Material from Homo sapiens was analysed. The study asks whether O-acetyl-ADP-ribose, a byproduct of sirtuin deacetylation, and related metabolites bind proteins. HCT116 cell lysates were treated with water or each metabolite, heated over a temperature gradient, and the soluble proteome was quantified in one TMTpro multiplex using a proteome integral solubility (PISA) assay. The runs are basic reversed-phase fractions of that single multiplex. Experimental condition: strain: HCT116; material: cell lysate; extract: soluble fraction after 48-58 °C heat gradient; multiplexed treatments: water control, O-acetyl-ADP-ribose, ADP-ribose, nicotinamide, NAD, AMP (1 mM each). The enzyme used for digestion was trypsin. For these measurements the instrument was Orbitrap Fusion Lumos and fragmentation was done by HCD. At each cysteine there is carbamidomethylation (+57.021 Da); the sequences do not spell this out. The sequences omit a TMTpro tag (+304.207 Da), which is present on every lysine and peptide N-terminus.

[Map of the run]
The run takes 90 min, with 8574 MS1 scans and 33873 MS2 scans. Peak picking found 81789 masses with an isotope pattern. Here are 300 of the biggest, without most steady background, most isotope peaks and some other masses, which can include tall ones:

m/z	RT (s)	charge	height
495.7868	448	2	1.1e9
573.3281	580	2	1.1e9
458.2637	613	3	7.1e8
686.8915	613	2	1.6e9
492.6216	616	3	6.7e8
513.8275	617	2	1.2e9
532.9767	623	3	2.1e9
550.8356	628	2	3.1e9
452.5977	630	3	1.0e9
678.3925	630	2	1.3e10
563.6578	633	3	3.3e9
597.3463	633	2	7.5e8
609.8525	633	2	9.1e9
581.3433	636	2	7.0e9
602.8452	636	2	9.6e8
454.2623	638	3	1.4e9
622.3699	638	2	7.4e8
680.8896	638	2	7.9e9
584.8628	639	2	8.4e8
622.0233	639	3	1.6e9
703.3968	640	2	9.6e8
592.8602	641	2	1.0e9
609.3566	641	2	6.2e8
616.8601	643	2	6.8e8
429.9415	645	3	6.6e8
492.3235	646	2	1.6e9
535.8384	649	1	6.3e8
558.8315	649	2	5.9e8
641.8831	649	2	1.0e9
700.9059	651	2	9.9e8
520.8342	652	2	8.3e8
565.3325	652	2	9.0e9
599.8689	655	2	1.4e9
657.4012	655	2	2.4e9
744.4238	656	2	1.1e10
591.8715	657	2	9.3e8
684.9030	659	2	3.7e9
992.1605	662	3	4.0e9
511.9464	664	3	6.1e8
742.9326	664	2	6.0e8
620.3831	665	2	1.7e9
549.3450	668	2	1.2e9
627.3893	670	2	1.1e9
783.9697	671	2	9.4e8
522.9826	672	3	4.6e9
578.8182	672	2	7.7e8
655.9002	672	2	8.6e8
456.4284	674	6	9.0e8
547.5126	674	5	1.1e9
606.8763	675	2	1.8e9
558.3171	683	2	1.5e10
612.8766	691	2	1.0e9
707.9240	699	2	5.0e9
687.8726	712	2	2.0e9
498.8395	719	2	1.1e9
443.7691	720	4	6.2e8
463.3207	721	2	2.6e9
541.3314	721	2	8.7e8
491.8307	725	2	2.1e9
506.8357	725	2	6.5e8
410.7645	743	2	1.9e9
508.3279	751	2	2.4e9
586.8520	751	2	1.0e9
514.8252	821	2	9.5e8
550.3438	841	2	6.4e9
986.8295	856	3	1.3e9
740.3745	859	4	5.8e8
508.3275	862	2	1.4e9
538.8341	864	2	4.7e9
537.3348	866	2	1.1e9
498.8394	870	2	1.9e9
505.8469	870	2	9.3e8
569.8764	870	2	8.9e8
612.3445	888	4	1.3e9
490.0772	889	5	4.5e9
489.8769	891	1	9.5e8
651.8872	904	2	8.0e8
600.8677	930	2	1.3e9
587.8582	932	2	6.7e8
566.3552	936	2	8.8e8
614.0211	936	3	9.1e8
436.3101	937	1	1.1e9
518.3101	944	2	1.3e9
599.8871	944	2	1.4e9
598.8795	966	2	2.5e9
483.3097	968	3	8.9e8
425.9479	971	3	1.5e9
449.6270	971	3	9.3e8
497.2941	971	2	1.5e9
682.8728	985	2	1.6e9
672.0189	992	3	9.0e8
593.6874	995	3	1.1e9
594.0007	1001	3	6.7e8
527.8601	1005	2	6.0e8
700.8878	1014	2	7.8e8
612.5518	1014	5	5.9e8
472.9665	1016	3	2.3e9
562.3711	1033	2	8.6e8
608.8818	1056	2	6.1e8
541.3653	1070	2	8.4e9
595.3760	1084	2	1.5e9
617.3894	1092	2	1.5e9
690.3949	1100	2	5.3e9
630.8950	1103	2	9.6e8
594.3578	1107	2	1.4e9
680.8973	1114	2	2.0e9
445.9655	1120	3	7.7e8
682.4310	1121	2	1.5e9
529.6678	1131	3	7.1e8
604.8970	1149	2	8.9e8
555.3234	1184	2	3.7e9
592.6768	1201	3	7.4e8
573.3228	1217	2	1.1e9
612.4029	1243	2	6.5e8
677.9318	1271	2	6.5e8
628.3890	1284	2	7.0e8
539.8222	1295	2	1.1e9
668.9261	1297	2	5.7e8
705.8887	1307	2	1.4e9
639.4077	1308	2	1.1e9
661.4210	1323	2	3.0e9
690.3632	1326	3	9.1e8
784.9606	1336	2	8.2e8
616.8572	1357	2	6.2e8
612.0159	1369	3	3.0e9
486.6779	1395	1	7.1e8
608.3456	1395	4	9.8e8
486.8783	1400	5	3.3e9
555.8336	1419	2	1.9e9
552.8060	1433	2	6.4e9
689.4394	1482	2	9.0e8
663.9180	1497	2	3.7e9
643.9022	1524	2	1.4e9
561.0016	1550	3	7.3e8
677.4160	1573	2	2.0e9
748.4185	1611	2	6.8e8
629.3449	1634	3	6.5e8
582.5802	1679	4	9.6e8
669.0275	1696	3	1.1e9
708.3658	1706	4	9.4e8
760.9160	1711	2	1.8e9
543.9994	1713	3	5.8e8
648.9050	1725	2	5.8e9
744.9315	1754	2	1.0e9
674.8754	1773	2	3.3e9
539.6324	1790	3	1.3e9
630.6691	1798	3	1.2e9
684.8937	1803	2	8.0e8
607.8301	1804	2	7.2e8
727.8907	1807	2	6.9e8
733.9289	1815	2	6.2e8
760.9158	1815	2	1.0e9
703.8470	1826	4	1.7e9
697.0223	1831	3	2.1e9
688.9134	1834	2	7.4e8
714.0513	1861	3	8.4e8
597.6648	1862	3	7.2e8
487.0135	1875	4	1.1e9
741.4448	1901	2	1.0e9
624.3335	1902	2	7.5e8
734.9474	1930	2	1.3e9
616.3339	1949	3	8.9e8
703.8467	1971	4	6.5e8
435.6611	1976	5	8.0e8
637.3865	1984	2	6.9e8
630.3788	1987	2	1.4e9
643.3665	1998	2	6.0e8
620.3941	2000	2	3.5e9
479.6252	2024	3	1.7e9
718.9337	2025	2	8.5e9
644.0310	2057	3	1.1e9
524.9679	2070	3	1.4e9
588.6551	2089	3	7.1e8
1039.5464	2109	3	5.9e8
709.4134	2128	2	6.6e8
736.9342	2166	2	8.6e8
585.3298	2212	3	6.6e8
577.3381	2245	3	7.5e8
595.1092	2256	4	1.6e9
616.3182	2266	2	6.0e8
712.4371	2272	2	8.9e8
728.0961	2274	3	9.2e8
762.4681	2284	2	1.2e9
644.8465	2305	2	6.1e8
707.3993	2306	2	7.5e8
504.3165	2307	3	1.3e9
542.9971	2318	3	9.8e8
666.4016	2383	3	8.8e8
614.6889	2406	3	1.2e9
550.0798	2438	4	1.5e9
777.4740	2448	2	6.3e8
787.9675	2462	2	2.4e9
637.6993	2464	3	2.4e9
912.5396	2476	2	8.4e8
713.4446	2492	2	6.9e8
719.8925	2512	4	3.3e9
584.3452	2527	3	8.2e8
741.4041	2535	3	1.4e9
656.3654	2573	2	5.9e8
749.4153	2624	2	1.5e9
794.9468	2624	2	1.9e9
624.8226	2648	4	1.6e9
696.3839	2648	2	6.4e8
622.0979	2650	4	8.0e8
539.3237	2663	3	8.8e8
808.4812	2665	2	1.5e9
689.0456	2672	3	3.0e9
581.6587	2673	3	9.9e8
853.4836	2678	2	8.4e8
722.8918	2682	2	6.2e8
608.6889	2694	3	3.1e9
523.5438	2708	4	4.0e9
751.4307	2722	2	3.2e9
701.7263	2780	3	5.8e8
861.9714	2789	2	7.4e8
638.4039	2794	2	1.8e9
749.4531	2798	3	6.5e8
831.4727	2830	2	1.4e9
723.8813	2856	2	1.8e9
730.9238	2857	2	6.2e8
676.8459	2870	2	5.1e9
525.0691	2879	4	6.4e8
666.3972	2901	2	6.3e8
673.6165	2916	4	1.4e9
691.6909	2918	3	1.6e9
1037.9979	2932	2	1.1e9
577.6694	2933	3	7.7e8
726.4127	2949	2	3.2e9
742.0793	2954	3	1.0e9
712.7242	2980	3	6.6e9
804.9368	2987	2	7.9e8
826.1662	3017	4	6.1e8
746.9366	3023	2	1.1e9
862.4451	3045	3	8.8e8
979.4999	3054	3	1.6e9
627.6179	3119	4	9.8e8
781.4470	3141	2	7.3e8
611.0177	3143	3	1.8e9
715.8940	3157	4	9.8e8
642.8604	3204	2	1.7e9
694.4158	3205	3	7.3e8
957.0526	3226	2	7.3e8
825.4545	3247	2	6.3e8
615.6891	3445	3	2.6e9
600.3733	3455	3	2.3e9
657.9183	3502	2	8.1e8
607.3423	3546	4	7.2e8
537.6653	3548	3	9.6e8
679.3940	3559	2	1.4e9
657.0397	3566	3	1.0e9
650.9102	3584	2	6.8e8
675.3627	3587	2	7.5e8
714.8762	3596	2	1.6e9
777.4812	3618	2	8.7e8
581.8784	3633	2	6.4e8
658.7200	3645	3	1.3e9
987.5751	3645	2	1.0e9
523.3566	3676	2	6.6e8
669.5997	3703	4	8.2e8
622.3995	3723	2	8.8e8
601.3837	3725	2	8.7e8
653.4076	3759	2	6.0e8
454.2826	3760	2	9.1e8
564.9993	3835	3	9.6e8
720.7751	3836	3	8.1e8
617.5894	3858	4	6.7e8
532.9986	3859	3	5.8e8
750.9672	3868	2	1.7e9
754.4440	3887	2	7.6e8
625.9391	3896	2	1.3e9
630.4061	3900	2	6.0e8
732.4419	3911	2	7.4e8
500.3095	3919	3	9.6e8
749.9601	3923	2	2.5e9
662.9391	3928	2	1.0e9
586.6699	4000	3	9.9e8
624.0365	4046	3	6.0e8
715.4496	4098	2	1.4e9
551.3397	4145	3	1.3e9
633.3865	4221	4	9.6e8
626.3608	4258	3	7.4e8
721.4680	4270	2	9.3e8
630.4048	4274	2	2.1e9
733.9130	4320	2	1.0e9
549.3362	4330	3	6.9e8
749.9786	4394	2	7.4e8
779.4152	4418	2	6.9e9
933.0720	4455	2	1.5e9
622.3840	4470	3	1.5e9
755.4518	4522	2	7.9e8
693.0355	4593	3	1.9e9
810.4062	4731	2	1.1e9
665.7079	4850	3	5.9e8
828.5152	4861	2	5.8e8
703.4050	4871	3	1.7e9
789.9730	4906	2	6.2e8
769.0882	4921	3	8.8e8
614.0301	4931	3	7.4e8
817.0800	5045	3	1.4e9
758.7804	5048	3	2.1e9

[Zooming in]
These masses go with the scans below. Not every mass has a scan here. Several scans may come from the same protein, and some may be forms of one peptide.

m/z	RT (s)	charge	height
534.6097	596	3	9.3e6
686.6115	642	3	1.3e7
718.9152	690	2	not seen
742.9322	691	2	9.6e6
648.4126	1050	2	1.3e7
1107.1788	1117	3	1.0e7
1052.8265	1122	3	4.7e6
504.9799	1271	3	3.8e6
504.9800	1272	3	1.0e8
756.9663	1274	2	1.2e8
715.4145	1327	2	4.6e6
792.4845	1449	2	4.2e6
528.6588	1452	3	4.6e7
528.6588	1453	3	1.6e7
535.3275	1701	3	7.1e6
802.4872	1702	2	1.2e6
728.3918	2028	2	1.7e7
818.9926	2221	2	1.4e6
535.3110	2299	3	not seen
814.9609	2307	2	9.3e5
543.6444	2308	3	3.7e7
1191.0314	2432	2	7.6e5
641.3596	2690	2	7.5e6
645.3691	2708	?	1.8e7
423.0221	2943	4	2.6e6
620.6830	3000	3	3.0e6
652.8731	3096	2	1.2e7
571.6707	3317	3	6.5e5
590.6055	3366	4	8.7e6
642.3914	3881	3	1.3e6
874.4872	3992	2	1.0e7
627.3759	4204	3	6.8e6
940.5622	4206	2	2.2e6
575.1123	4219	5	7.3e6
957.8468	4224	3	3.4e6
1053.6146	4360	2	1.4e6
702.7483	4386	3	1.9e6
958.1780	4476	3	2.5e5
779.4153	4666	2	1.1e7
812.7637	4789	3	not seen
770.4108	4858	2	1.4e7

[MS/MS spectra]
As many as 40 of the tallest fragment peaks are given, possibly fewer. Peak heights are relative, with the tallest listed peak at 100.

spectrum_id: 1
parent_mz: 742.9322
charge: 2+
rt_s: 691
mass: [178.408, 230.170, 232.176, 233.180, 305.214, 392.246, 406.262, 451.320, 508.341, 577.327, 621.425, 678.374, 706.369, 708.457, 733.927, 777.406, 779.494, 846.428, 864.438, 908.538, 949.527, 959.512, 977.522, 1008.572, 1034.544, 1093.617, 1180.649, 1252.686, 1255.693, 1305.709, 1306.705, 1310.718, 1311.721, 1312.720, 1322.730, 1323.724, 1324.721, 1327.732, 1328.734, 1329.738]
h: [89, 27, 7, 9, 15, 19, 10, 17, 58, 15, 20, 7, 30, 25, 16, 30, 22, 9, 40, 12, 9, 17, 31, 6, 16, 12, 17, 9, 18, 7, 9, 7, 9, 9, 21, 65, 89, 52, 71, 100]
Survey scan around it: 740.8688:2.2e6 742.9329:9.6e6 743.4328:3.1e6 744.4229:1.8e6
ID: SGQEASIGK (confidence 99%)
Annotation: 451.320 y1, 508.341 y2, 621.425 y3, 708.457 y4, 779.494 y5, 908.538 y6, 1093.617 y8, 392.246 b1, 577.327 b3, 706.369 b4, 777.406 b5, 864.438 b6, 977.522 b7, 1034.544 b8, 846.428 b6-H2O, 959.512 b7-H2O, 678.374 a4, 949.527 a7, 733.927 p-H2O++, 305.214 intact tag

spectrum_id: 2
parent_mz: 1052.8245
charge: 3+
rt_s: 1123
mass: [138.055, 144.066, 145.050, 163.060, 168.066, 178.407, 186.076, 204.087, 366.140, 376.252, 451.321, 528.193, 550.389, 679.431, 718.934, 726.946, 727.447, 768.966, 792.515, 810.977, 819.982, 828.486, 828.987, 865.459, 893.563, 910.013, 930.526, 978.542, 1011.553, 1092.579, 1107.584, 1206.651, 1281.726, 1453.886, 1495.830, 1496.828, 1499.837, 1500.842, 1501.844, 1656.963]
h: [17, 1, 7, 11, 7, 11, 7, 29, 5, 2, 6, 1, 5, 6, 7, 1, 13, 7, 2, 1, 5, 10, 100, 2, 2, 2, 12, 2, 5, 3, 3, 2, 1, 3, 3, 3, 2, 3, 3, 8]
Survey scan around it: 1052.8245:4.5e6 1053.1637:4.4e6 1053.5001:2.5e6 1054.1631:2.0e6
ID: AN[+1702.5813]ATIEVK (confidence 90%)
Annotation: 451.321 y1, 550.389 y2, 679.431 y3, 792.515 y4, 893.563 y5, 376.252 b1, 138.055 ox HexNAc fragment, 144.066 ox HexNAc fragment, 168.066 ox HexNAc-2H2O, 186.076 ox HexNAc-H2O, 204.087 ox HexNAc, 366.140 ox HexHexNAc, 528.193 ox Hex2HexNAc, 727.447 Y0++, 828.987 Y1++, 930.526 Y2++, 1011.553 Y3++, 1092.579 Y4++, 1453.886 Y0, 1656.963 Y1

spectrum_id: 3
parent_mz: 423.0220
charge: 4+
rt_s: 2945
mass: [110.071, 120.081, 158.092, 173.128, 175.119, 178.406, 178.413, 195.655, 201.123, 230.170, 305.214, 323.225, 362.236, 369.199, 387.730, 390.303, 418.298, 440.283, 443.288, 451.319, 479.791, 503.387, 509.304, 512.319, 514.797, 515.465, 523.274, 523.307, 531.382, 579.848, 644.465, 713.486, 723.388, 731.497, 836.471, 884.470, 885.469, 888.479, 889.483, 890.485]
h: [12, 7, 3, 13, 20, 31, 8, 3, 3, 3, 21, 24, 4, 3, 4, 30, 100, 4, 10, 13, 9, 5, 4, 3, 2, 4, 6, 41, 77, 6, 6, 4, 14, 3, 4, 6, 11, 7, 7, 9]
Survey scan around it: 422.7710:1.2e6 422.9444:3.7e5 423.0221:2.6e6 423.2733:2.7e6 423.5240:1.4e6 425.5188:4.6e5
ID: unassigned

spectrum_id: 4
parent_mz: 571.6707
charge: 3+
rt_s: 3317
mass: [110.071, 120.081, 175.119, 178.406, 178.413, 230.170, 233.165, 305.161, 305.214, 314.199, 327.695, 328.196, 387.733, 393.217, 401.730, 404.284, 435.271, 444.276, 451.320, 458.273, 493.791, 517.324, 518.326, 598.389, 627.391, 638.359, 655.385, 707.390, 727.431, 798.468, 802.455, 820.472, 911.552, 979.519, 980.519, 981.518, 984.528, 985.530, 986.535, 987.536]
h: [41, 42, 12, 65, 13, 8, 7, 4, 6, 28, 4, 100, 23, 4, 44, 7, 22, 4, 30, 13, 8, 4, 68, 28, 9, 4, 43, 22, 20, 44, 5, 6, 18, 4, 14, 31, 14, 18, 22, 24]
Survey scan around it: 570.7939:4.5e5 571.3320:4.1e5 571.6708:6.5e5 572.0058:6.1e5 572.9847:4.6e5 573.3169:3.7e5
ID: VNHFIAEFK (confidence 99%)
Annotation: 451.320 y1, 598.389 y2, 727.431 y3, 798.468 y4, 911.552 y5, 404.284 b1, 518.326 b2, 655.385 b3, 328.196 b3++, 802.455 b4, 401.730 b4++, 458.273 b5++, 493.791 b6++, 638.359 b3-NH3, 393.217 b4-NH3++, 627.391 a3, 110.071 imm(H), 120.081 imm(F), 305.214 intact tag

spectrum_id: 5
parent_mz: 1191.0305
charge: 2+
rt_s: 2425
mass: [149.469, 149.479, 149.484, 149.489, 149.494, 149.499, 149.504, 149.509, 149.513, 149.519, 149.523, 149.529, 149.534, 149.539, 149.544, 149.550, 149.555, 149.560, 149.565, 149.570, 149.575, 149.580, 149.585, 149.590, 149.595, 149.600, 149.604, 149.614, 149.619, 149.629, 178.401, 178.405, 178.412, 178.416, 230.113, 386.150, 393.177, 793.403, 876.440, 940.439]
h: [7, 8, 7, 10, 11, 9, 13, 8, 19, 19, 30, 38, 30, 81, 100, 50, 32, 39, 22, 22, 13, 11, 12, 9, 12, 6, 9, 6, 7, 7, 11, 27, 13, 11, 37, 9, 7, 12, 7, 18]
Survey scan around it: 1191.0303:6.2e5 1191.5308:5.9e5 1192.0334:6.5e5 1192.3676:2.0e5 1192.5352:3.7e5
ID: SSAQDM[+15.9949]PCQICYLNYPN (confidence 70%)
Annotation: 230.113 y2, 393.177 y3, 793.403 b5, 940.439 b6, 876.440 b6-CH4SO

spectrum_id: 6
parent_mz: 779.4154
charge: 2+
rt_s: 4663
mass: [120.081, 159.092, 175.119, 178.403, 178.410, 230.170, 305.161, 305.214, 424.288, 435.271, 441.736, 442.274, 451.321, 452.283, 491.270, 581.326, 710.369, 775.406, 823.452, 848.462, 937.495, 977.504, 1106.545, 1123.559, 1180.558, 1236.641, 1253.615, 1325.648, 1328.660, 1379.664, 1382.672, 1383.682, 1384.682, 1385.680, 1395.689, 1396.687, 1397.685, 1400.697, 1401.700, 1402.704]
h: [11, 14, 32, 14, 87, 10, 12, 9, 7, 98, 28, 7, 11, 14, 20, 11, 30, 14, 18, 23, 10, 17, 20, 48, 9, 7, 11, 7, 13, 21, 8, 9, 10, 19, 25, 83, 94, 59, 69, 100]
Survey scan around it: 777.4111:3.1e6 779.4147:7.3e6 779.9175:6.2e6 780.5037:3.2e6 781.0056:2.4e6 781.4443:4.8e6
ID: FEELNADLFR (confidence 99%)
Annotation: 175.119 y1, 435.271 y3, 848.462 y7, 977.504 y8, 1106.545 y9, 452.283 b1, 581.326 b2, 710.369 b3, 823.452 b4, 937.495 b5, 1123.559 b7, 1236.641 b8, 305.161 y2-NH3, 424.288 a1, 120.081 imm(F), 305.214 intact tag

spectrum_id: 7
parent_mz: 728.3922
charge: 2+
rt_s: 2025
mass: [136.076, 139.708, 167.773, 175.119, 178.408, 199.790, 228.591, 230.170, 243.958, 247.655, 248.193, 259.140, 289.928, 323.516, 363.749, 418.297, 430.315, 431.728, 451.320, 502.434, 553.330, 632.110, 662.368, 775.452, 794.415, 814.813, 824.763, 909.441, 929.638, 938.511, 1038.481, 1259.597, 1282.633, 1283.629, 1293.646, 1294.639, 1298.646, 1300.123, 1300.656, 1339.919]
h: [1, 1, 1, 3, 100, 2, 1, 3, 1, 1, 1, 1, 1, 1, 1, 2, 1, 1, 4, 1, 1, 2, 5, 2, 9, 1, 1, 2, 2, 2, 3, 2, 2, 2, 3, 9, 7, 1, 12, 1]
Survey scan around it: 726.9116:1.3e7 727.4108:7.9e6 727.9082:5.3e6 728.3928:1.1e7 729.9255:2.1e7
ID: LEDLYNGATR (confidence 90%)
Annotation: 175.119 y1, 794.415 y7, 909.441 y8, 1038.481 y9, 418.297 b1, 662.368 b3, 775.452 b4, 938.511 b5, 259.140 y2-NH3, 136.076 imm(Y)

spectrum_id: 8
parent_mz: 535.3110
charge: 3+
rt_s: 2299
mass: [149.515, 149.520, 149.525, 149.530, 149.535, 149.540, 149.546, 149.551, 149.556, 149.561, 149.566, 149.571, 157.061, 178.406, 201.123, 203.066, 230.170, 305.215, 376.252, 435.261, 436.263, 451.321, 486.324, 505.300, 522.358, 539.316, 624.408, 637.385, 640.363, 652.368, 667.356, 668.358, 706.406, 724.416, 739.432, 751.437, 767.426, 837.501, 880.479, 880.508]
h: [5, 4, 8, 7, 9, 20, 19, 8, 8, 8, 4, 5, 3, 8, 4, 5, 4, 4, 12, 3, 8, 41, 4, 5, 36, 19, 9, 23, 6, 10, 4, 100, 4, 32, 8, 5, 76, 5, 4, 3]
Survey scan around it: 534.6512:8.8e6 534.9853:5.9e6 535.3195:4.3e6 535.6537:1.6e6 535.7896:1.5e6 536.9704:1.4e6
ID: AYEVLSDAK (confidence 99%)
Annotation: 451.321 y1, 522.358 y2, 637.385 y3, 724.416 y4, 837.501 y5, 376.252 b1, 539.316 b2, 668.358 b3, 767.426 b4, 880.508 b5, 706.406 y4-H2O, 640.363 a3, 739.432 a4, 201.123 int. LS, 203.066 int. SD, 305.215 intact tag

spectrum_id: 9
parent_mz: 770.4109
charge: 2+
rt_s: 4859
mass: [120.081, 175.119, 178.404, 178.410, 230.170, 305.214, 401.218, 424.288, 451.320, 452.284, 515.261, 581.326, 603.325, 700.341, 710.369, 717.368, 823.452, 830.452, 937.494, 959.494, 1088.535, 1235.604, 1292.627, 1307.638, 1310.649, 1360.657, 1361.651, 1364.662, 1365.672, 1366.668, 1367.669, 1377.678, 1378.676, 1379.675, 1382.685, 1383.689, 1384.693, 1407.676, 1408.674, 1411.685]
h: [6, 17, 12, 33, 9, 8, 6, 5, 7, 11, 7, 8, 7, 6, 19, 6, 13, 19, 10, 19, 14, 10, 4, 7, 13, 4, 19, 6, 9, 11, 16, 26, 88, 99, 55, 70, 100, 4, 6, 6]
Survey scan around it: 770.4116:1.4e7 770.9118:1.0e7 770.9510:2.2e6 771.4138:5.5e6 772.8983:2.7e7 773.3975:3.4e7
Against scan 6, this peptide measures about 18.01 Da lighter. The peaks in common include scan 6's b1, b2, b3, b4, b5 and y1. Shifted by that mass: scan 6's y7 to 830.452, y8 to 959.494, y9 to 1088.535.
ID: FEELNAD[-18.0106]LFR (confidence 85%)
Annotation: 175.119 y1, 603.325 y5, 717.368 y6, 830.452 y7, 959.494 y8, 1088.535 y9, 452.284 b1, 581.326 b2, 710.369 b3, 823.452 b4, 937.494 b5, 515.261 y4-NH3, 700.341 y6-NH3, 424.288 a1, 120.081 imm(F), 305.214 intact tag

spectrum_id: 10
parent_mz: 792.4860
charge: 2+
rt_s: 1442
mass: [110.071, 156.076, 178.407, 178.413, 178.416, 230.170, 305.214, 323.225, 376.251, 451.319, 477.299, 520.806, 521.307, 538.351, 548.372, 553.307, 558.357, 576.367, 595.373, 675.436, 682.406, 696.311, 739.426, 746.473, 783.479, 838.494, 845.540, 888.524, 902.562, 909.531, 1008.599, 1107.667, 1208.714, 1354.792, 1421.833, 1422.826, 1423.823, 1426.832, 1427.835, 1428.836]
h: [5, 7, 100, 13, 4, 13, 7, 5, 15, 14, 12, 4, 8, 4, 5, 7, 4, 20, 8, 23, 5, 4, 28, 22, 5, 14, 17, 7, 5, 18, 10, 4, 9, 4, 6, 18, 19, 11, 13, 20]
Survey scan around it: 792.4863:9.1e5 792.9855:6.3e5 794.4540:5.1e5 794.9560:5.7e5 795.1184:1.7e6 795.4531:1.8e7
ID: ATVVAVGSGSK (confidence 99%)
Annotation: 451.319 y1, 538.351 y2, 595.373 y3, 682.406 y4, 739.426 y5, 838.494 y6, 909.531 y7, 1008.599 y8, 1107.667 y9, 1208.714 y10, 376.251 b1, 477.299 b2, 576.367 b3, 675.436 b4, 746.473 b5, 845.540 b6, 902.562 b7, 558.357 b3-H2O, 548.372 a3, 783.479 p-H2O++, 305.214 intact tag

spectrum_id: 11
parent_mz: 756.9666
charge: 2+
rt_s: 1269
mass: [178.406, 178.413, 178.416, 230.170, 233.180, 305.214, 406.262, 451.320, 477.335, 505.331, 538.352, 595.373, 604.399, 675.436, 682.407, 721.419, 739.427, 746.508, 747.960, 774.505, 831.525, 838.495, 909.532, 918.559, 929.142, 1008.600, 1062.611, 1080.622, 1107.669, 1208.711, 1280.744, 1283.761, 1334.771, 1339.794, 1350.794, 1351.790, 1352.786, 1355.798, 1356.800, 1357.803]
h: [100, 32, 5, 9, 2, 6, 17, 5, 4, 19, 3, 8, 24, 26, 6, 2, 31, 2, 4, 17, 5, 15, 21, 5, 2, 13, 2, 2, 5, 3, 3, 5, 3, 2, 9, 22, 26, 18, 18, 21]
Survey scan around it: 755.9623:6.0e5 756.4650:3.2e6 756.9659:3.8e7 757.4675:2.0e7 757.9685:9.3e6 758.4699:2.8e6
Against scan 10, the neutral mass is about 71.04 Da lighter. Shared peaks include that scan's y2, y3, y4, y5, y6, y7, y8 and y9. Shifted by that mass: scan 10's b2 to 406.262 (b1 here), b3 to 505.331 (b2 here), b4 to 604.399 (b3 here), b5 to 675.436 (b4 here), b6 to 774.505 (b5 here).
ID: TVVAVGSGSK (confidence 99%)
Annotation: 451.320 y1, 538.352 y2, 595.373 y3, 682.407 y4, 739.427 y5, 838.495 y6, 909.532 y7, 1008.600 y8, 1107.669 y9, 406.262 b1, 505.331 b2, 604.399 b3, 675.436 b4, 774.505 b5, 831.525 b6, 918.559 b7, 1062.611 b9, 721.419 y5-H2O, 477.335 a2, 746.508 a5, 747.960 p-H2O++, 305.214 intact tag

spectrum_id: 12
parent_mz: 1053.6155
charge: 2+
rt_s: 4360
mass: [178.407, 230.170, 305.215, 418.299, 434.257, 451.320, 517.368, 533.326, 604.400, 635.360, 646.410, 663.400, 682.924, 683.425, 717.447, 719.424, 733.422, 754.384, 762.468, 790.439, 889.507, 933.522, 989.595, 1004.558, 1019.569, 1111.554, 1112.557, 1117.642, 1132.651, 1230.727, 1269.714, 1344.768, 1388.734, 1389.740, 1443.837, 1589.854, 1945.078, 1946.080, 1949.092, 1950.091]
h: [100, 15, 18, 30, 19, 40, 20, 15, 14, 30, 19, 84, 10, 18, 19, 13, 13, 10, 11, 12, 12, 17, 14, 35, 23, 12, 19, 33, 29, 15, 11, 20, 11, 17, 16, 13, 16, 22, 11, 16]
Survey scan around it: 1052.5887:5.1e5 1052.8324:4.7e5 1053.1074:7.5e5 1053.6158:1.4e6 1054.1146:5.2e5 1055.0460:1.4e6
ID: EVLASEAILNVPDK (confidence 99%)
Annotation: 451.320 y1, 663.400 y3, 762.468 y4, 989.595 y6, 434.257 b1, 533.326 b2, 646.410 b3, 717.447 b4, 933.522 b6, 1004.558 b7, 1117.642 b8, 1230.727 b9, 1344.768 b10, 1443.837 b11, 305.215 intact tag

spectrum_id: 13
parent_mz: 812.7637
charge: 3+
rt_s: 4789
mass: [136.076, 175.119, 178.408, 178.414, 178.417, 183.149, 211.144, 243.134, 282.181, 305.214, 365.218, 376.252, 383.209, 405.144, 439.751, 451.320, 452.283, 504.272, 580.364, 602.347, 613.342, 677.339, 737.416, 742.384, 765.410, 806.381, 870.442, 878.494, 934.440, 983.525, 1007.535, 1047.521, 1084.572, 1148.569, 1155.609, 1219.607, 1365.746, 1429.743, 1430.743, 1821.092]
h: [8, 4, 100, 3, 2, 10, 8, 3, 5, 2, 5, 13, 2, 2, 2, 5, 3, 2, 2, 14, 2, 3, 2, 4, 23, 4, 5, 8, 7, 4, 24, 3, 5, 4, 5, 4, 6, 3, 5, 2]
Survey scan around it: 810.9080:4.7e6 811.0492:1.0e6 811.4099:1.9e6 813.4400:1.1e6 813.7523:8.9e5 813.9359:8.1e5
ID: APEYLEPLATLQENM[+15.9949]QIR (confidence 99%)
Annotation: 175.119 y1, 677.339 y5, 806.381 y6, 934.440 y7, 1047.521 y8, 1148.569 y9, 1219.607 y10, 1429.743 y12, 376.252 b1, 602.347 b3, 765.410 b4, 878.494 b5, 1007.535 b6, 613.342 y5-CH4SO, 742.384 y6-CH4SO, 870.442 y7-CH4SO, 983.525 y8-CH4SO, 1084.572 y9-CH4SO, 1155.609 y10-CH4SO, 1365.746 y12-CH4SO, 737.416 a4, 282.181 int. PLA, 136.076 imm(Y), 305.214 intact tag, 1430.743 y12 isotope

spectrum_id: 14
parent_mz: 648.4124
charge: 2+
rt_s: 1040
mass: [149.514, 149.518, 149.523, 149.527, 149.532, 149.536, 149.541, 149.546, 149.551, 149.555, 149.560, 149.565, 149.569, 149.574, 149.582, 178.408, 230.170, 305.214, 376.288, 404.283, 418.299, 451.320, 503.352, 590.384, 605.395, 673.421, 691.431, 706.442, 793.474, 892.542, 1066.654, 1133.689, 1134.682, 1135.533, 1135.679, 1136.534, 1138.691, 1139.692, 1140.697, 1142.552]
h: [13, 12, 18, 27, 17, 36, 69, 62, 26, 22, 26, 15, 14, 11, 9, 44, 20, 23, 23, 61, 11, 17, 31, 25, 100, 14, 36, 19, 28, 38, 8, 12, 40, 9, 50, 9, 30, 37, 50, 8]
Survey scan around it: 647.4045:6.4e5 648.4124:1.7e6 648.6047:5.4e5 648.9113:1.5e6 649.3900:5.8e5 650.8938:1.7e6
ID: VVSTPGK (confidence 98%)
Annotation: 451.320 y1, 605.395 y3, 706.442 y4, 793.474 y5, 892.542 y6, 404.283 b1, 503.352 b2, 590.384 b3, 691.431 b4, 673.421 b4-H2O, 376.288 a1, 305.214 intact tag

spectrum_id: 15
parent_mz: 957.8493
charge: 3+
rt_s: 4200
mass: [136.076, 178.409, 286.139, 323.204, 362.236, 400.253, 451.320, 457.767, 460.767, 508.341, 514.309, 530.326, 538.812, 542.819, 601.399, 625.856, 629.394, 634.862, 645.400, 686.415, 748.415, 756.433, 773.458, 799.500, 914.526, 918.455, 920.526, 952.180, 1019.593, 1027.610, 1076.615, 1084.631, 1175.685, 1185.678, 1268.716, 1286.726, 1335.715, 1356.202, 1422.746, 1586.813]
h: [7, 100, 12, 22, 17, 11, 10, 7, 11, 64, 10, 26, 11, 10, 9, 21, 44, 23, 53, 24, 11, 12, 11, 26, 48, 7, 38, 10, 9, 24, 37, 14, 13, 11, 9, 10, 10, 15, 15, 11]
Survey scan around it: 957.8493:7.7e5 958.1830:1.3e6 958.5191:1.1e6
ID: GPAVGIDLGTTYSCVGVFQHGK (confidence 99%)
Annotation: 451.320 y1, 508.341 y2, 645.400 y3, 323.204 y3++, 773.458 y4, 920.526 y5, 460.767 y5++, 1019.593 y6, 1076.615 y7, 538.812 y7++, 1175.685 y8, 1335.715 y9, 1422.746 y10, 362.236 b1, 530.326 b3, 629.394 b4, 686.415 b5, 799.500 b6, 914.526 b7, 1027.610 b8, 1084.631 b9, 1185.678 b10, 1286.726 b11, 756.433 y4-NH3, 1268.716 b11-H2O, 601.399 a4, 952.180 p-NH3+++, 286.139 int. GID, 136.076 imm(Y)

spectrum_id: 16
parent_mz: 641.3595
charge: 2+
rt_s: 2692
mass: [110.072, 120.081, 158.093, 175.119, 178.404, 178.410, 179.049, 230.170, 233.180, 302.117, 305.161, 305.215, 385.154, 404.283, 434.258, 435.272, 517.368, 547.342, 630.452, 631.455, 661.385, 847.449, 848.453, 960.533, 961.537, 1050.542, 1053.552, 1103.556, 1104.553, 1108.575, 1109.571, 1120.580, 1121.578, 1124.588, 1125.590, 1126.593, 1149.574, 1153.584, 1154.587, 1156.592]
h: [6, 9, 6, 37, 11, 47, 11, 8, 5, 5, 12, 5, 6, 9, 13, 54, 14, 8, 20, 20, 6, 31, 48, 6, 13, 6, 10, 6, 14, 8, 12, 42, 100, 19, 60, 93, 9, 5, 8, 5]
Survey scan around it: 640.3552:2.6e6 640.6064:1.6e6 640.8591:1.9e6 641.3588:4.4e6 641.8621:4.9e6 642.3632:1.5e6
Against scan 6, the neutral mass is about 276.11 Da lighter. The peaks in common include that scan's y1 and y3. Moved by the same mass: that scan's b3 to 434.258 (b1 here), b4 to 547.342 (b2 here), b5 to 661.385 (b3 here), b7 to 847.449 (b5 here), b8 to 960.533 (b6 here).
ID: ELNADLFR (confidence 99%)
Annotation: 175.119 y1, 435.272 y3, 434.258 b1, 547.342 b2, 661.385 b3, 847.449 b5, 960.533 b6, 158.093 y1-NH3, 305.161 y2-NH3, 120.081 imm(F), 305.215 intact tag

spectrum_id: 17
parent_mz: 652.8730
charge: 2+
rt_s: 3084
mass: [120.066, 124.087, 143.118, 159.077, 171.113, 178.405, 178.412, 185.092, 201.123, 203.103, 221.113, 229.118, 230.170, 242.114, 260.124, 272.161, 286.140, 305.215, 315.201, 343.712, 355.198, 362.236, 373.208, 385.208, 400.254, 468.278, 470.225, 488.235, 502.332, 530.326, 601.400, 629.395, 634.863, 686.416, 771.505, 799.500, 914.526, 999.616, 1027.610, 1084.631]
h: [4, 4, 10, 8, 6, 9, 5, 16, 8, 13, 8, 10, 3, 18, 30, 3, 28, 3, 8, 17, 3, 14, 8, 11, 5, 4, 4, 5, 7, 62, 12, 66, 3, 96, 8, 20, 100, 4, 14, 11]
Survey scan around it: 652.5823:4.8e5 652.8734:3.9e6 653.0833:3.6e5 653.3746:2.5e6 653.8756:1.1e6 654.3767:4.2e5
Compared with scan 15, this peptide measures about 1566.79 Da lighter. The peaks in common include scan 15's b1, b3, b4, b5, b6, b7, b8 and b9.
ID: GPAVGIDLGTT (confidence 99%)
Annotation: 120.066 y1, 221.113 y2, 362.236 b1, 530.326 b3, 629.395 b4, 686.416 b5, 799.500 b6, 914.526 b7, 1027.610 b8, 1084.631 b9, 203.103 y2-H2O, 260.124 y3-H2O, 373.208 y4-H2O, 488.235 y5-H2O, 502.332 a3, 601.400 a4, 771.505 a6, 999.616 a8, 143.118 int. AV-CO, 159.077 int. GT, 171.113 int. AV, 201.123 int. ID-CO, 229.118 int. ID, 272.161 int. LGT, 286.140 int. GID, 385.208 int. VGID, 305.215 intact tag

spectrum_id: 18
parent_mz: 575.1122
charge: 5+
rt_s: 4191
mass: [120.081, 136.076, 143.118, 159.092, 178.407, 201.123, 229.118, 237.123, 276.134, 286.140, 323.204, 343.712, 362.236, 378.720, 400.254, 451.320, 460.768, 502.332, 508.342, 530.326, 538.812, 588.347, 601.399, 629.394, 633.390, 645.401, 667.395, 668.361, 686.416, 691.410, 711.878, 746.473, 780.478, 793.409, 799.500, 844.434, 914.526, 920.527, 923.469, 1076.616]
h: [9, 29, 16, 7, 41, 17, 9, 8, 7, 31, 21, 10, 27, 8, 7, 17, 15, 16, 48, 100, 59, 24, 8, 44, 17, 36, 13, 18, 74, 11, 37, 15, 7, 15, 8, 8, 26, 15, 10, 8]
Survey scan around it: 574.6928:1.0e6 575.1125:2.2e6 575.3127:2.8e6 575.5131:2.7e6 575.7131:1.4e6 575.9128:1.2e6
Same neutral mass as scan 15, in a different charge state and at about the same time. Recurring here: that scan's y1, y2, y3, y3++, y5, y5++, y7 and y7++.
ID: GPAVGIDLGTTYSCVGVFQHGK (confidence 99%)
Annotation: 451.320 y1, 508.342 y2, 645.401 y3, 323.204 y3++, 920.527 y5, 460.768 y5++, 1076.616 y7, 538.812 y7++, 588.347 y8++, 668.361 y9++, 711.878 y10++, 793.409 y11++, 362.236 b1, 530.326 b3, 629.394 b4, 686.416 b5, 799.500 b6, 914.526 b7, 378.720 y4-NH3++, 502.332 a3, 601.399 a4, 201.123 int. ID-CO, 229.118 int. ID, 276.134 int. FQ, 286.140 int. GID, 120.081 imm(F), 136.076 imm(Y)

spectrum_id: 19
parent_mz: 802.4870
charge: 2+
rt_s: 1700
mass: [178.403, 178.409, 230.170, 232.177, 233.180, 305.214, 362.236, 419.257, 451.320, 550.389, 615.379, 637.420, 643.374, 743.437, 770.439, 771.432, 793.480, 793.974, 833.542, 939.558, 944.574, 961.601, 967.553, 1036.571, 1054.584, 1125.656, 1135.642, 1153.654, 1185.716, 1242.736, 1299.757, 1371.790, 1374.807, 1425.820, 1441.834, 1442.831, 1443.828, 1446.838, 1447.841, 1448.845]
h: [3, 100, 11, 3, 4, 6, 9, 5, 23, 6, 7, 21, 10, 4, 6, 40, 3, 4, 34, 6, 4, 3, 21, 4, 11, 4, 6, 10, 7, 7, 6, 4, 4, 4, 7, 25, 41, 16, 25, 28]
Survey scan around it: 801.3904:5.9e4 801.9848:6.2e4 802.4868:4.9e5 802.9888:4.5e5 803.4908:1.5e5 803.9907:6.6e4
ID: GGE[-18.0106]IQPVSVK (confidence 90%)
Annotation: 451.320 y1, 550.389 y2, 637.420 y3, 833.542 y5, 961.601 y6, 1185.716 y8, 1242.736 y9, 362.236 b1, 419.257 b2, 643.374 b4, 771.432 b5, 967.553 b7, 1054.584 b8, 1153.654 b9, 944.574 y6-NH3, 1036.571 b8-H2O, 1135.642 b9-H2O, 615.379 a4, 743.437 a5, 939.558 a7, 1125.656 a9, 793.480 p-H2O++, 793.974 p-NH3++, 305.214 intact tag

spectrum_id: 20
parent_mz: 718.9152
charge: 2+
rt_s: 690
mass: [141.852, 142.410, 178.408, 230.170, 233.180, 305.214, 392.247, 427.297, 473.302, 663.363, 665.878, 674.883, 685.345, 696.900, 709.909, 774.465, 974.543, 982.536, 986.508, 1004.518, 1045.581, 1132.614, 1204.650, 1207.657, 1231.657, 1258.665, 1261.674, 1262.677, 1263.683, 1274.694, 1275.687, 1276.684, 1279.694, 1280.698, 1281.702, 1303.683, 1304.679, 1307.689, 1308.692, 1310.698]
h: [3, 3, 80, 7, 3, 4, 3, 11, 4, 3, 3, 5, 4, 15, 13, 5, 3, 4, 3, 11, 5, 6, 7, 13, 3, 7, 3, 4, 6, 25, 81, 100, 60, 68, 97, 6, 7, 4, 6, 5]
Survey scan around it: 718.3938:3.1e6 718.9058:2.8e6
ID: SAAETVTK + a sodium ion in place of a proton (+21.982 Da) (site open) (confidence 40%)
Annotation: 974.543 y6, 1045.581 y7, 392.247 b1, 685.345 b4, 986.508 b7, 709.909 p-H2O++, 305.214 intact tag

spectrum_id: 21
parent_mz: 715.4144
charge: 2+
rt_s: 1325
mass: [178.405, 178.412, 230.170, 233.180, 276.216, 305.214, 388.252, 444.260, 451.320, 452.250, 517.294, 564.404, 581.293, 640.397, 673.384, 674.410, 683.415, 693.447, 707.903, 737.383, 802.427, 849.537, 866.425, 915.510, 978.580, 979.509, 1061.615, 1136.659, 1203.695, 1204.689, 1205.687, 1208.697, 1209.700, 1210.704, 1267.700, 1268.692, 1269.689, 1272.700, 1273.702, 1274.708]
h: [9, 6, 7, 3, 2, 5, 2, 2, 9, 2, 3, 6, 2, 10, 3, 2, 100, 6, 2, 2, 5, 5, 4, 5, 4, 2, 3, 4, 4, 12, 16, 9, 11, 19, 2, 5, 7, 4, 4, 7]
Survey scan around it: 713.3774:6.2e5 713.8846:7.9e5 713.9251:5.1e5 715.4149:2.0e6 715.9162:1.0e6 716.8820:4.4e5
ID: M[+15.9949]EGVELK (confidence 90%)
Annotation: 451.320 y1, 564.404 y2, 693.447 y3, 849.537 y5, 978.580 y6, 452.250 b1, 581.293 b2, 737.383 b4, 866.425 b5, 979.509 b6, 388.252 y4-NH3++, 517.294 b2-CH4SO, 673.384 b4-CH4SO, 802.427 b5-CH4SO, 915.510 b6-CH4SO, 683.415 p-CH4SO++, 305.214 intact tag

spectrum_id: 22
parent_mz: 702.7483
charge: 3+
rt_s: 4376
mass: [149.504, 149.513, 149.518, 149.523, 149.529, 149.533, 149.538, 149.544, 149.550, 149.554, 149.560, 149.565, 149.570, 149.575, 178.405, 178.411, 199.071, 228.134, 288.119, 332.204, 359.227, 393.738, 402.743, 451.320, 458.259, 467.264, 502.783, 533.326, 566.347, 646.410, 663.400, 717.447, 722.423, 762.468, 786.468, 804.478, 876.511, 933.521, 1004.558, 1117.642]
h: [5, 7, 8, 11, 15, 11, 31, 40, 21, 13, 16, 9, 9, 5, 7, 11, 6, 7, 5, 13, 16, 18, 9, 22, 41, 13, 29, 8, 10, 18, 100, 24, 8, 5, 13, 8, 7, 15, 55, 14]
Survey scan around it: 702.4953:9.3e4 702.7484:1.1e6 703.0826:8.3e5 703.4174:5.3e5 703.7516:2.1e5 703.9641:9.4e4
The same neutral mass as scan 12, in a different charge state and at about the same time. The peaks in common include that scan's b3, b4, b6, b7, b8, y1, y3 and y4.
ID: EVLASEAILNVPDK (confidence 99%)
Annotation: 451.320 y1, 566.347 y2, 663.400 y3, 332.204 y3++, 762.468 y4, 876.511 y5, 533.326 b2, 646.410 b3, 717.447 b4, 804.478 b5, 933.521 b6, 1004.558 b7, 1117.642 b8, 786.468 b5-H2O, 228.134 int. LN, 288.119 int. ASE

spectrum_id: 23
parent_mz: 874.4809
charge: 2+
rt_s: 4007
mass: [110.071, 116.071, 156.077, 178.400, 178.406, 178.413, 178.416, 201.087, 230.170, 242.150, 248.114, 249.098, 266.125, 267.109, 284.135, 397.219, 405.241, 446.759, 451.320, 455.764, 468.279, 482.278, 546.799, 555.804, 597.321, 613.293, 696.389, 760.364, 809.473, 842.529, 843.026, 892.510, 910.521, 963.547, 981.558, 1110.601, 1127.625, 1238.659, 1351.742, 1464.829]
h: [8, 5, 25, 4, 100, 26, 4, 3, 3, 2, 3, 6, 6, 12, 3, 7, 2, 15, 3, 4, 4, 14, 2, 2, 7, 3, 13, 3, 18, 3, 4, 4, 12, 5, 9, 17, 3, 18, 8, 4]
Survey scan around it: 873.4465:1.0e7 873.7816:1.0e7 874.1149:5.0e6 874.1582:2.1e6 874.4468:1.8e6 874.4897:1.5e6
ID: YEVLTAEQILQH (confidence 99%)
Annotation: 156.077 y1, 284.135 y2, 397.219 y3, 468.279 b1, 597.321 b2, 696.389 b3, 809.473 b4, 910.521 b5, 981.558 b6, 1110.601 b7, 1238.659 b8, 1351.742 b9, 1464.829 b10, 266.125 y2-H2O, 267.109 y2-NH3, 892.510 b5-H2O, 963.547 b6-H2O, 201.087 int. AE, 242.150 int. QI, 110.071 imm(H)

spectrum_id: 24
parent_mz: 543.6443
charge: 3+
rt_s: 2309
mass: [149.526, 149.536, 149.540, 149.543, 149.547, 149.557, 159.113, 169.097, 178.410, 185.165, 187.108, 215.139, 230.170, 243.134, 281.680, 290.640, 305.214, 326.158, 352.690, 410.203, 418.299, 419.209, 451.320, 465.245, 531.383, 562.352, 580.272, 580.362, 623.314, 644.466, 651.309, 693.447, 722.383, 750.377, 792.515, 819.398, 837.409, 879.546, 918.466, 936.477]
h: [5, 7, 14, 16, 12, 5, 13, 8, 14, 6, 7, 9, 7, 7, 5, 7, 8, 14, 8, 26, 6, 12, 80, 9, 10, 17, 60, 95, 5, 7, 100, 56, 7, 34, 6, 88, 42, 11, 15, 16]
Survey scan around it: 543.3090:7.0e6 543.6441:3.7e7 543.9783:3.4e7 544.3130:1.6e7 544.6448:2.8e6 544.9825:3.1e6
ID: CDAVSVLEK (confidence 99%)
Annotation: 451.320 y1, 580.362 y2, 693.447 y3, 792.515 y4, 879.546 y5, 465.245 b1, 580.272 b2, 651.309 b3, 750.377 b4, 837.409 b5, 936.477 b6, 562.352 y2-H2O, 281.680 y2-H2O++, 819.398 b5-H2O, 918.466 b6-H2O, 623.314 a3, 722.383 a4, 159.113 int. VS-CO, 169.097 int. VS-H2O, 187.108 int. VS, 215.139 int. LE-CO, 243.134 int. LE, 305.214 intact tag

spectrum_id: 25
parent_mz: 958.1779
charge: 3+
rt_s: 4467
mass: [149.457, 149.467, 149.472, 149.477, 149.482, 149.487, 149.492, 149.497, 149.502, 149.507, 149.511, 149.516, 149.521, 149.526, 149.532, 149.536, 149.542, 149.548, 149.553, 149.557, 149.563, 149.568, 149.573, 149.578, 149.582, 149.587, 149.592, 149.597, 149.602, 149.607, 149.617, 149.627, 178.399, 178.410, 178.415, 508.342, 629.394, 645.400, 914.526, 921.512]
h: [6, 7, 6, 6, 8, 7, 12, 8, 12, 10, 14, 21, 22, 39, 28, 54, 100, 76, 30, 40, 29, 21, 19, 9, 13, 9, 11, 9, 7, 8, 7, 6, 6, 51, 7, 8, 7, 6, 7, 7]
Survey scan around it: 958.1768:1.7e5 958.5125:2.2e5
Against scan 15, this peptide measures about 0.99 Da heavier. The peaks in common include scan 15's b4, b7, y2 and y3. Moved by the same mass: that scan's y5 to 921.512.
ID: GPAVGIDLGTTYSCVGVFQ[+0.9840]HGK (confidence 55%)
Annotation: 508.342 y2, 645.400 y3, 921.512 y5, 629.394 b4, 914.526 b7

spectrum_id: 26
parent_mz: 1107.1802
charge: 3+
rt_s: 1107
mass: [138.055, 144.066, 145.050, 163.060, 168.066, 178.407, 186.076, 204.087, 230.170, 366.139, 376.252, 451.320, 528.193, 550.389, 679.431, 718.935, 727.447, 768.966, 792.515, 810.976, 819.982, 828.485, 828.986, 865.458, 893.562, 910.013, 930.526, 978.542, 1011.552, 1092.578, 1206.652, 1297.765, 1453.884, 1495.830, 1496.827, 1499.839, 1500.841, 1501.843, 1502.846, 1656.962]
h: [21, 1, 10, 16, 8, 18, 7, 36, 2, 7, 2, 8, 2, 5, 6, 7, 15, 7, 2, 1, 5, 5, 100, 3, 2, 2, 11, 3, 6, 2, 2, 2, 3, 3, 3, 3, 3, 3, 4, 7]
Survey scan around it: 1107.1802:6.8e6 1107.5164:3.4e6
ID: AN[+1864.6342]ATIEVK selected as M+1 (confidence 90%)
Annotation: 451.320 y1, 550.389 y2, 679.431 y3, 792.515 y4, 893.562 y5, 376.252 b1, 138.055 ox HexNAc fragment, 144.066 ox HexNAc fragment, 168.066 ox HexNAc-2H2O, 186.076 ox HexNAc-H2O, 204.087 ox HexNAc, 366.139 ox HexHexNAc, 528.193 ox Hex2HexNAc, 727.447 Y0++, 828.986 Y1++, 930.526 Y2++, 1011.552 Y3++, 1092.578 Y4++, 1453.884 Y0, 1656.962 Y1

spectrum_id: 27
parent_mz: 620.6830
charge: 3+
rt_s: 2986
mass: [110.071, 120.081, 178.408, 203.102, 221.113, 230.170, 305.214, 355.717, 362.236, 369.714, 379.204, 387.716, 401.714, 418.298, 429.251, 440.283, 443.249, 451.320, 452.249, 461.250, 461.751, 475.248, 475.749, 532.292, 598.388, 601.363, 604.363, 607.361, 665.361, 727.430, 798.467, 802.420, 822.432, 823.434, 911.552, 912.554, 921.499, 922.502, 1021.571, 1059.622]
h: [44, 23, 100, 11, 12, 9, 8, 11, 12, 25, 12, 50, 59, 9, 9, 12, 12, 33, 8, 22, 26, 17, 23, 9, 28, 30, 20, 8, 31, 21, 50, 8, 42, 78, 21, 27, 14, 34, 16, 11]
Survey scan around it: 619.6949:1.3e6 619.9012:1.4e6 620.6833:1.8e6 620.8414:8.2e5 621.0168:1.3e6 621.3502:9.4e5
Against scan 4, this peptide measures about 147.04 Da heavier. Recurring here: scan 4's y1, y2, y3, y4 and y5. Moved by the same mass, divided by the ion's charge: that scan's b2 to 665.361 (b3 here), b3 to 802.420 (b4 here), b3++ to 401.714 (b4++ here), b4++ to 475.248 (b5++ here).
ID: M[+15.9949]VNHFIAEFK (confidence 99%)
Annotation: 451.320 y1, 598.388 y2, 727.430 y3, 798.467 y4, 911.552 y5, 452.249 b1, 665.361 b3, 802.420 b4, 401.714 b4++, 475.248 b5++, 601.363 b3-CH4SO, 110.071 imm(H), 120.081 imm(F), 305.214 intact tag

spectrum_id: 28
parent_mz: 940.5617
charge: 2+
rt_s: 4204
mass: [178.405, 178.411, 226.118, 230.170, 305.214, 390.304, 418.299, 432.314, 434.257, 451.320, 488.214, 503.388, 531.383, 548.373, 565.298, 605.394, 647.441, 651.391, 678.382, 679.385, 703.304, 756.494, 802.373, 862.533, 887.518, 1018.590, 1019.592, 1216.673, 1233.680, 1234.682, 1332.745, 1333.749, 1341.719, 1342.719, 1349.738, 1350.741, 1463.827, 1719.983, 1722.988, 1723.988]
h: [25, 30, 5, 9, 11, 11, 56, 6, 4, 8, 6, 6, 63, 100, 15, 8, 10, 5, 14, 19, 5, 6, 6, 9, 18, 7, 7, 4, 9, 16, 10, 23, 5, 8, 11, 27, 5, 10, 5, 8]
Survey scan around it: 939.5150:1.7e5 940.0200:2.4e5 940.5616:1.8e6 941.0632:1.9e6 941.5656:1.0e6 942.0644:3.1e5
ID: LLPQFDSQVPK (confidence 99%)
Annotation: 451.320 y1, 548.373 y2, 647.441 y3, 862.533 y5, 1349.738 y9, 418.299 b1, 531.383 b2, 756.494 b4, 1018.590 b6, 1233.680 b8, 1332.745 b9, 1234.682 y8-H2O, 390.304 a1, 503.388 a2, 226.118 int. PQ, 488.214 int. PQFD, 703.304 int. PQFDSQ, 305.214 intact tag, 1019.592 b6 isotope

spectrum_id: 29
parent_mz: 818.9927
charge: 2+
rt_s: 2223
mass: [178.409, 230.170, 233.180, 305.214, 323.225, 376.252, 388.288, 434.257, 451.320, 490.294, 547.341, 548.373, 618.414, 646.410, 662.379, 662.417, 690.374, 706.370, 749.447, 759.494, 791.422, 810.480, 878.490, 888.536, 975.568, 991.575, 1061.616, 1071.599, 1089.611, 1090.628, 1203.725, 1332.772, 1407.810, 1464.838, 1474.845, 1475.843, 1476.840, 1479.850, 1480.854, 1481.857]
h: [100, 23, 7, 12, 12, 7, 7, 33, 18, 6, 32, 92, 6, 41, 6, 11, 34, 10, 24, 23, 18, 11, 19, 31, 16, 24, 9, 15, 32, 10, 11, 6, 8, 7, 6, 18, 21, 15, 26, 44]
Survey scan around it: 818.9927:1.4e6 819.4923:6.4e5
ID: ELVLESNPK (confidence 99%)
Annotation: 451.320 y1, 548.373 y2, 662.417 y3, 749.447 y4, 878.490 y5, 991.575 y6, 1203.725 y8, 434.257 b1, 547.341 b2, 646.410 b3, 759.494 b4, 888.536 b5, 975.568 b6, 1089.611 b7, 1071.599 b7-H2O, 618.414 a3, 1061.616 a7, 810.480 p-NH3++, 305.214 intact tag

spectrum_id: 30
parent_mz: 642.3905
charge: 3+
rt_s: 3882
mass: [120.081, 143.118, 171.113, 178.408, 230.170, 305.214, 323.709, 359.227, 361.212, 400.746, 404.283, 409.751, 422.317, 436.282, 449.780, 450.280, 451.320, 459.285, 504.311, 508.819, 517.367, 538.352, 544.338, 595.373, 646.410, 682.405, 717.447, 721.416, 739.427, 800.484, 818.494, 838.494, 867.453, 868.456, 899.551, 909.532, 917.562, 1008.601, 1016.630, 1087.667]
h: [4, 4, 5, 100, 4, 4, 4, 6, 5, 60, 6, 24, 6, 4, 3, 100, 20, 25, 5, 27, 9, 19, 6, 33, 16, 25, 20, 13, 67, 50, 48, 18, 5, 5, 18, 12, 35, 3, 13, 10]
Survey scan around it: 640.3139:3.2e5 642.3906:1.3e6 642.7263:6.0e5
Compared with scan 10, the neutral mass is about 341.19 Da heavier. Recurring here: scan 10's y1, y2, y3, y4, y5, y6, y7 and y8. Shifted by that mass: scan 10's b1 to 717.447 (b4 here), b2 to 818.494 (b5 here), b3 to 917.562 (b6 here), b4 to 1016.630 (b7 here), b5 to 1087.667 (b8 here).
ID: VLQ[+0.9840]ATVVAVGSGSK (confidence 99%)
Annotation: 451.320 y1, 538.352 y2, 595.373 y3, 682.405 y4, 739.427 y5, 838.494 y6, 909.532 y7, 1008.601 y8, 404.283 b1, 517.367 b2, 646.410 b3, 717.447 b4, 818.494 b5, 917.562 b6, 1016.630 b7, 1087.667 b8, 721.416 y5-H2O, 361.212 y5-H2O++, 800.484 b5-H2O, 899.551 b6-H2O, 143.118 int. VA-CO, 171.113 int. VA, 305.214 intact tag

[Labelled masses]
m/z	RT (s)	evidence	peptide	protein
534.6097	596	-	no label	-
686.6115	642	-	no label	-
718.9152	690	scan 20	SAAETVTK and a sodium ion in place of a proton (+21.982 Da), position not fixed by the fragments (only a guess)	HSPE1, if the peptide is right
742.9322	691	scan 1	SGQEASIGK	CWF19L1
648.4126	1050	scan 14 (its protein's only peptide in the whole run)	VVSTPGK	GPRIN1 (rests on one peptide)
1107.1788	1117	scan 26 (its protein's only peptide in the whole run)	AN[+1864.6342]ATIEVK selected as M+1	NPTN (rests on one peptide)
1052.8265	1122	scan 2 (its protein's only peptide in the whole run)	AN[+1702.5813]ATIEVK	NPTN (rests on one peptide)
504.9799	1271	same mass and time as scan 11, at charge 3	TVVAVGSGSK	HSPE1
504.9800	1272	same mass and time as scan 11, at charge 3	TVVAVGSGSK	HSPE1
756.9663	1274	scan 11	TVVAVGSGSK	HSPE1
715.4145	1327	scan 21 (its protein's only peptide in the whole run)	M[+15.9949]EGVELK	BNIP2 (rests on one peptide)
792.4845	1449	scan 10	ATVVAVGSGSK	HSPE1
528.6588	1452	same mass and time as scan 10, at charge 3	ATVVAVGSGSK	HSPE1
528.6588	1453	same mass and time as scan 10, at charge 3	ATVVAVGSGSK	HSPE1
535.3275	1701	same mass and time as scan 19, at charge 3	GGE[-18.0106]IQPVSVK	HSPE1
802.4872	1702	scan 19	GGE[-18.0106]IQPVSVK	HSPE1
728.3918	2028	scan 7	LEDLYNGATR	DNAJA1
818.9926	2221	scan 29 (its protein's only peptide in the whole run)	ELVLESNPK	ERCC4 (rests on one peptide)
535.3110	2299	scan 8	AYEVLSDAK	DNAJA1 (or a close relative)
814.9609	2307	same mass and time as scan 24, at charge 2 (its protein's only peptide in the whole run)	CDAVSVLEK	DYNC1LI2 (rests on one peptide)
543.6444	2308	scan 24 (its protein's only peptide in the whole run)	CDAVSVLEK	DYNC1LI2 (rests on one peptide)
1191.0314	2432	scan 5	SSAQDM[+15.9949]PCQICYLNYPN (uncertain)	ARIH1, if the peptide is right
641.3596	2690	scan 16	ELNADLFR	HSPA8 (or a close relative)
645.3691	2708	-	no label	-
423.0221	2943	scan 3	no label	-
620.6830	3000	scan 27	M[+15.9949]VNHFIAEFK	HSPA8
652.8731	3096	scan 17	GPAVGIDLGTT	HSPA8
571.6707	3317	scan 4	VNHFIAEFK	HSPA8
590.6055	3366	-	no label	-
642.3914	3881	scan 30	VLQ[+0.9840]ATVVAVGSGSK	HSPE1
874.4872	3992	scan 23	YEVLTAEQILQH	ARIH1
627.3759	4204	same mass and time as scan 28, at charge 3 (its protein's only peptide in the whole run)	LLPQFDSQVPK	EURL (rests on one peptide)
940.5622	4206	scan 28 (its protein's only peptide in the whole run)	LLPQFDSQVPK	EURL (rests on one peptide)
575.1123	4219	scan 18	GPAVGIDLGTTYSCVGVFQHGK	HSPA8
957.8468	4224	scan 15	GPAVGIDLGTTYSCVGVFQHGK	HSPA8
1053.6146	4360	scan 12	EVLASEAILNVPDK	CWF19L1
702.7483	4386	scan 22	EVLASEAILNVPDK	CWF19L1
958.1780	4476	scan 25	GPAVGIDLGTTYSCVGVFQ[+0.9840]HGK (uncertain)	HSPA8, if the peptide is right
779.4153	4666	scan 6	FEELNADLFR	HSPA8 (or a close relative)
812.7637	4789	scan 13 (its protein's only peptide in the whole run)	APEYLEPLATLQENM[+15.9949]QIR	BRMS1L (rests on one peptide)
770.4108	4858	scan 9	FEELNAD[-18.0106]LFR	HSPA8 (or a close relative)

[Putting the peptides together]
- Scans 1, 12 and 22: 2 peptides of CWF19-like protein 1 (CWF19L1, Q69YN2). These scans cover residues 269-277 and 492-505 of its 538 residues.
- Scans 4, 6, 9, 15, 16, 17, 18 and 27: 6 peptides of Heat shock cognate 71 kDa protein (HSPA8, P11142). These scans cover residues 4-25, 237-246 and 302-311 of its 646 residues. 2 of the peptides could also come from a close relative. Scan 25 may belong here too.
- Scans 7 and 8: 2 peptides of DnaJ homolog subfamily A member 1 (DNAJA1, P31689). These scans cover residues 51-59 and 115-124 of its 397 residues. 1 of the peptides could also come from a close relative.
- Scans 10, 11, 19 and 30: 4 peptides of 10 kDa heat shock protein, mitochondrial (HSPE1, P61604). These scans cover residues 41-54 and 57-66 of its 102 residues. Scan 20 may belong here too.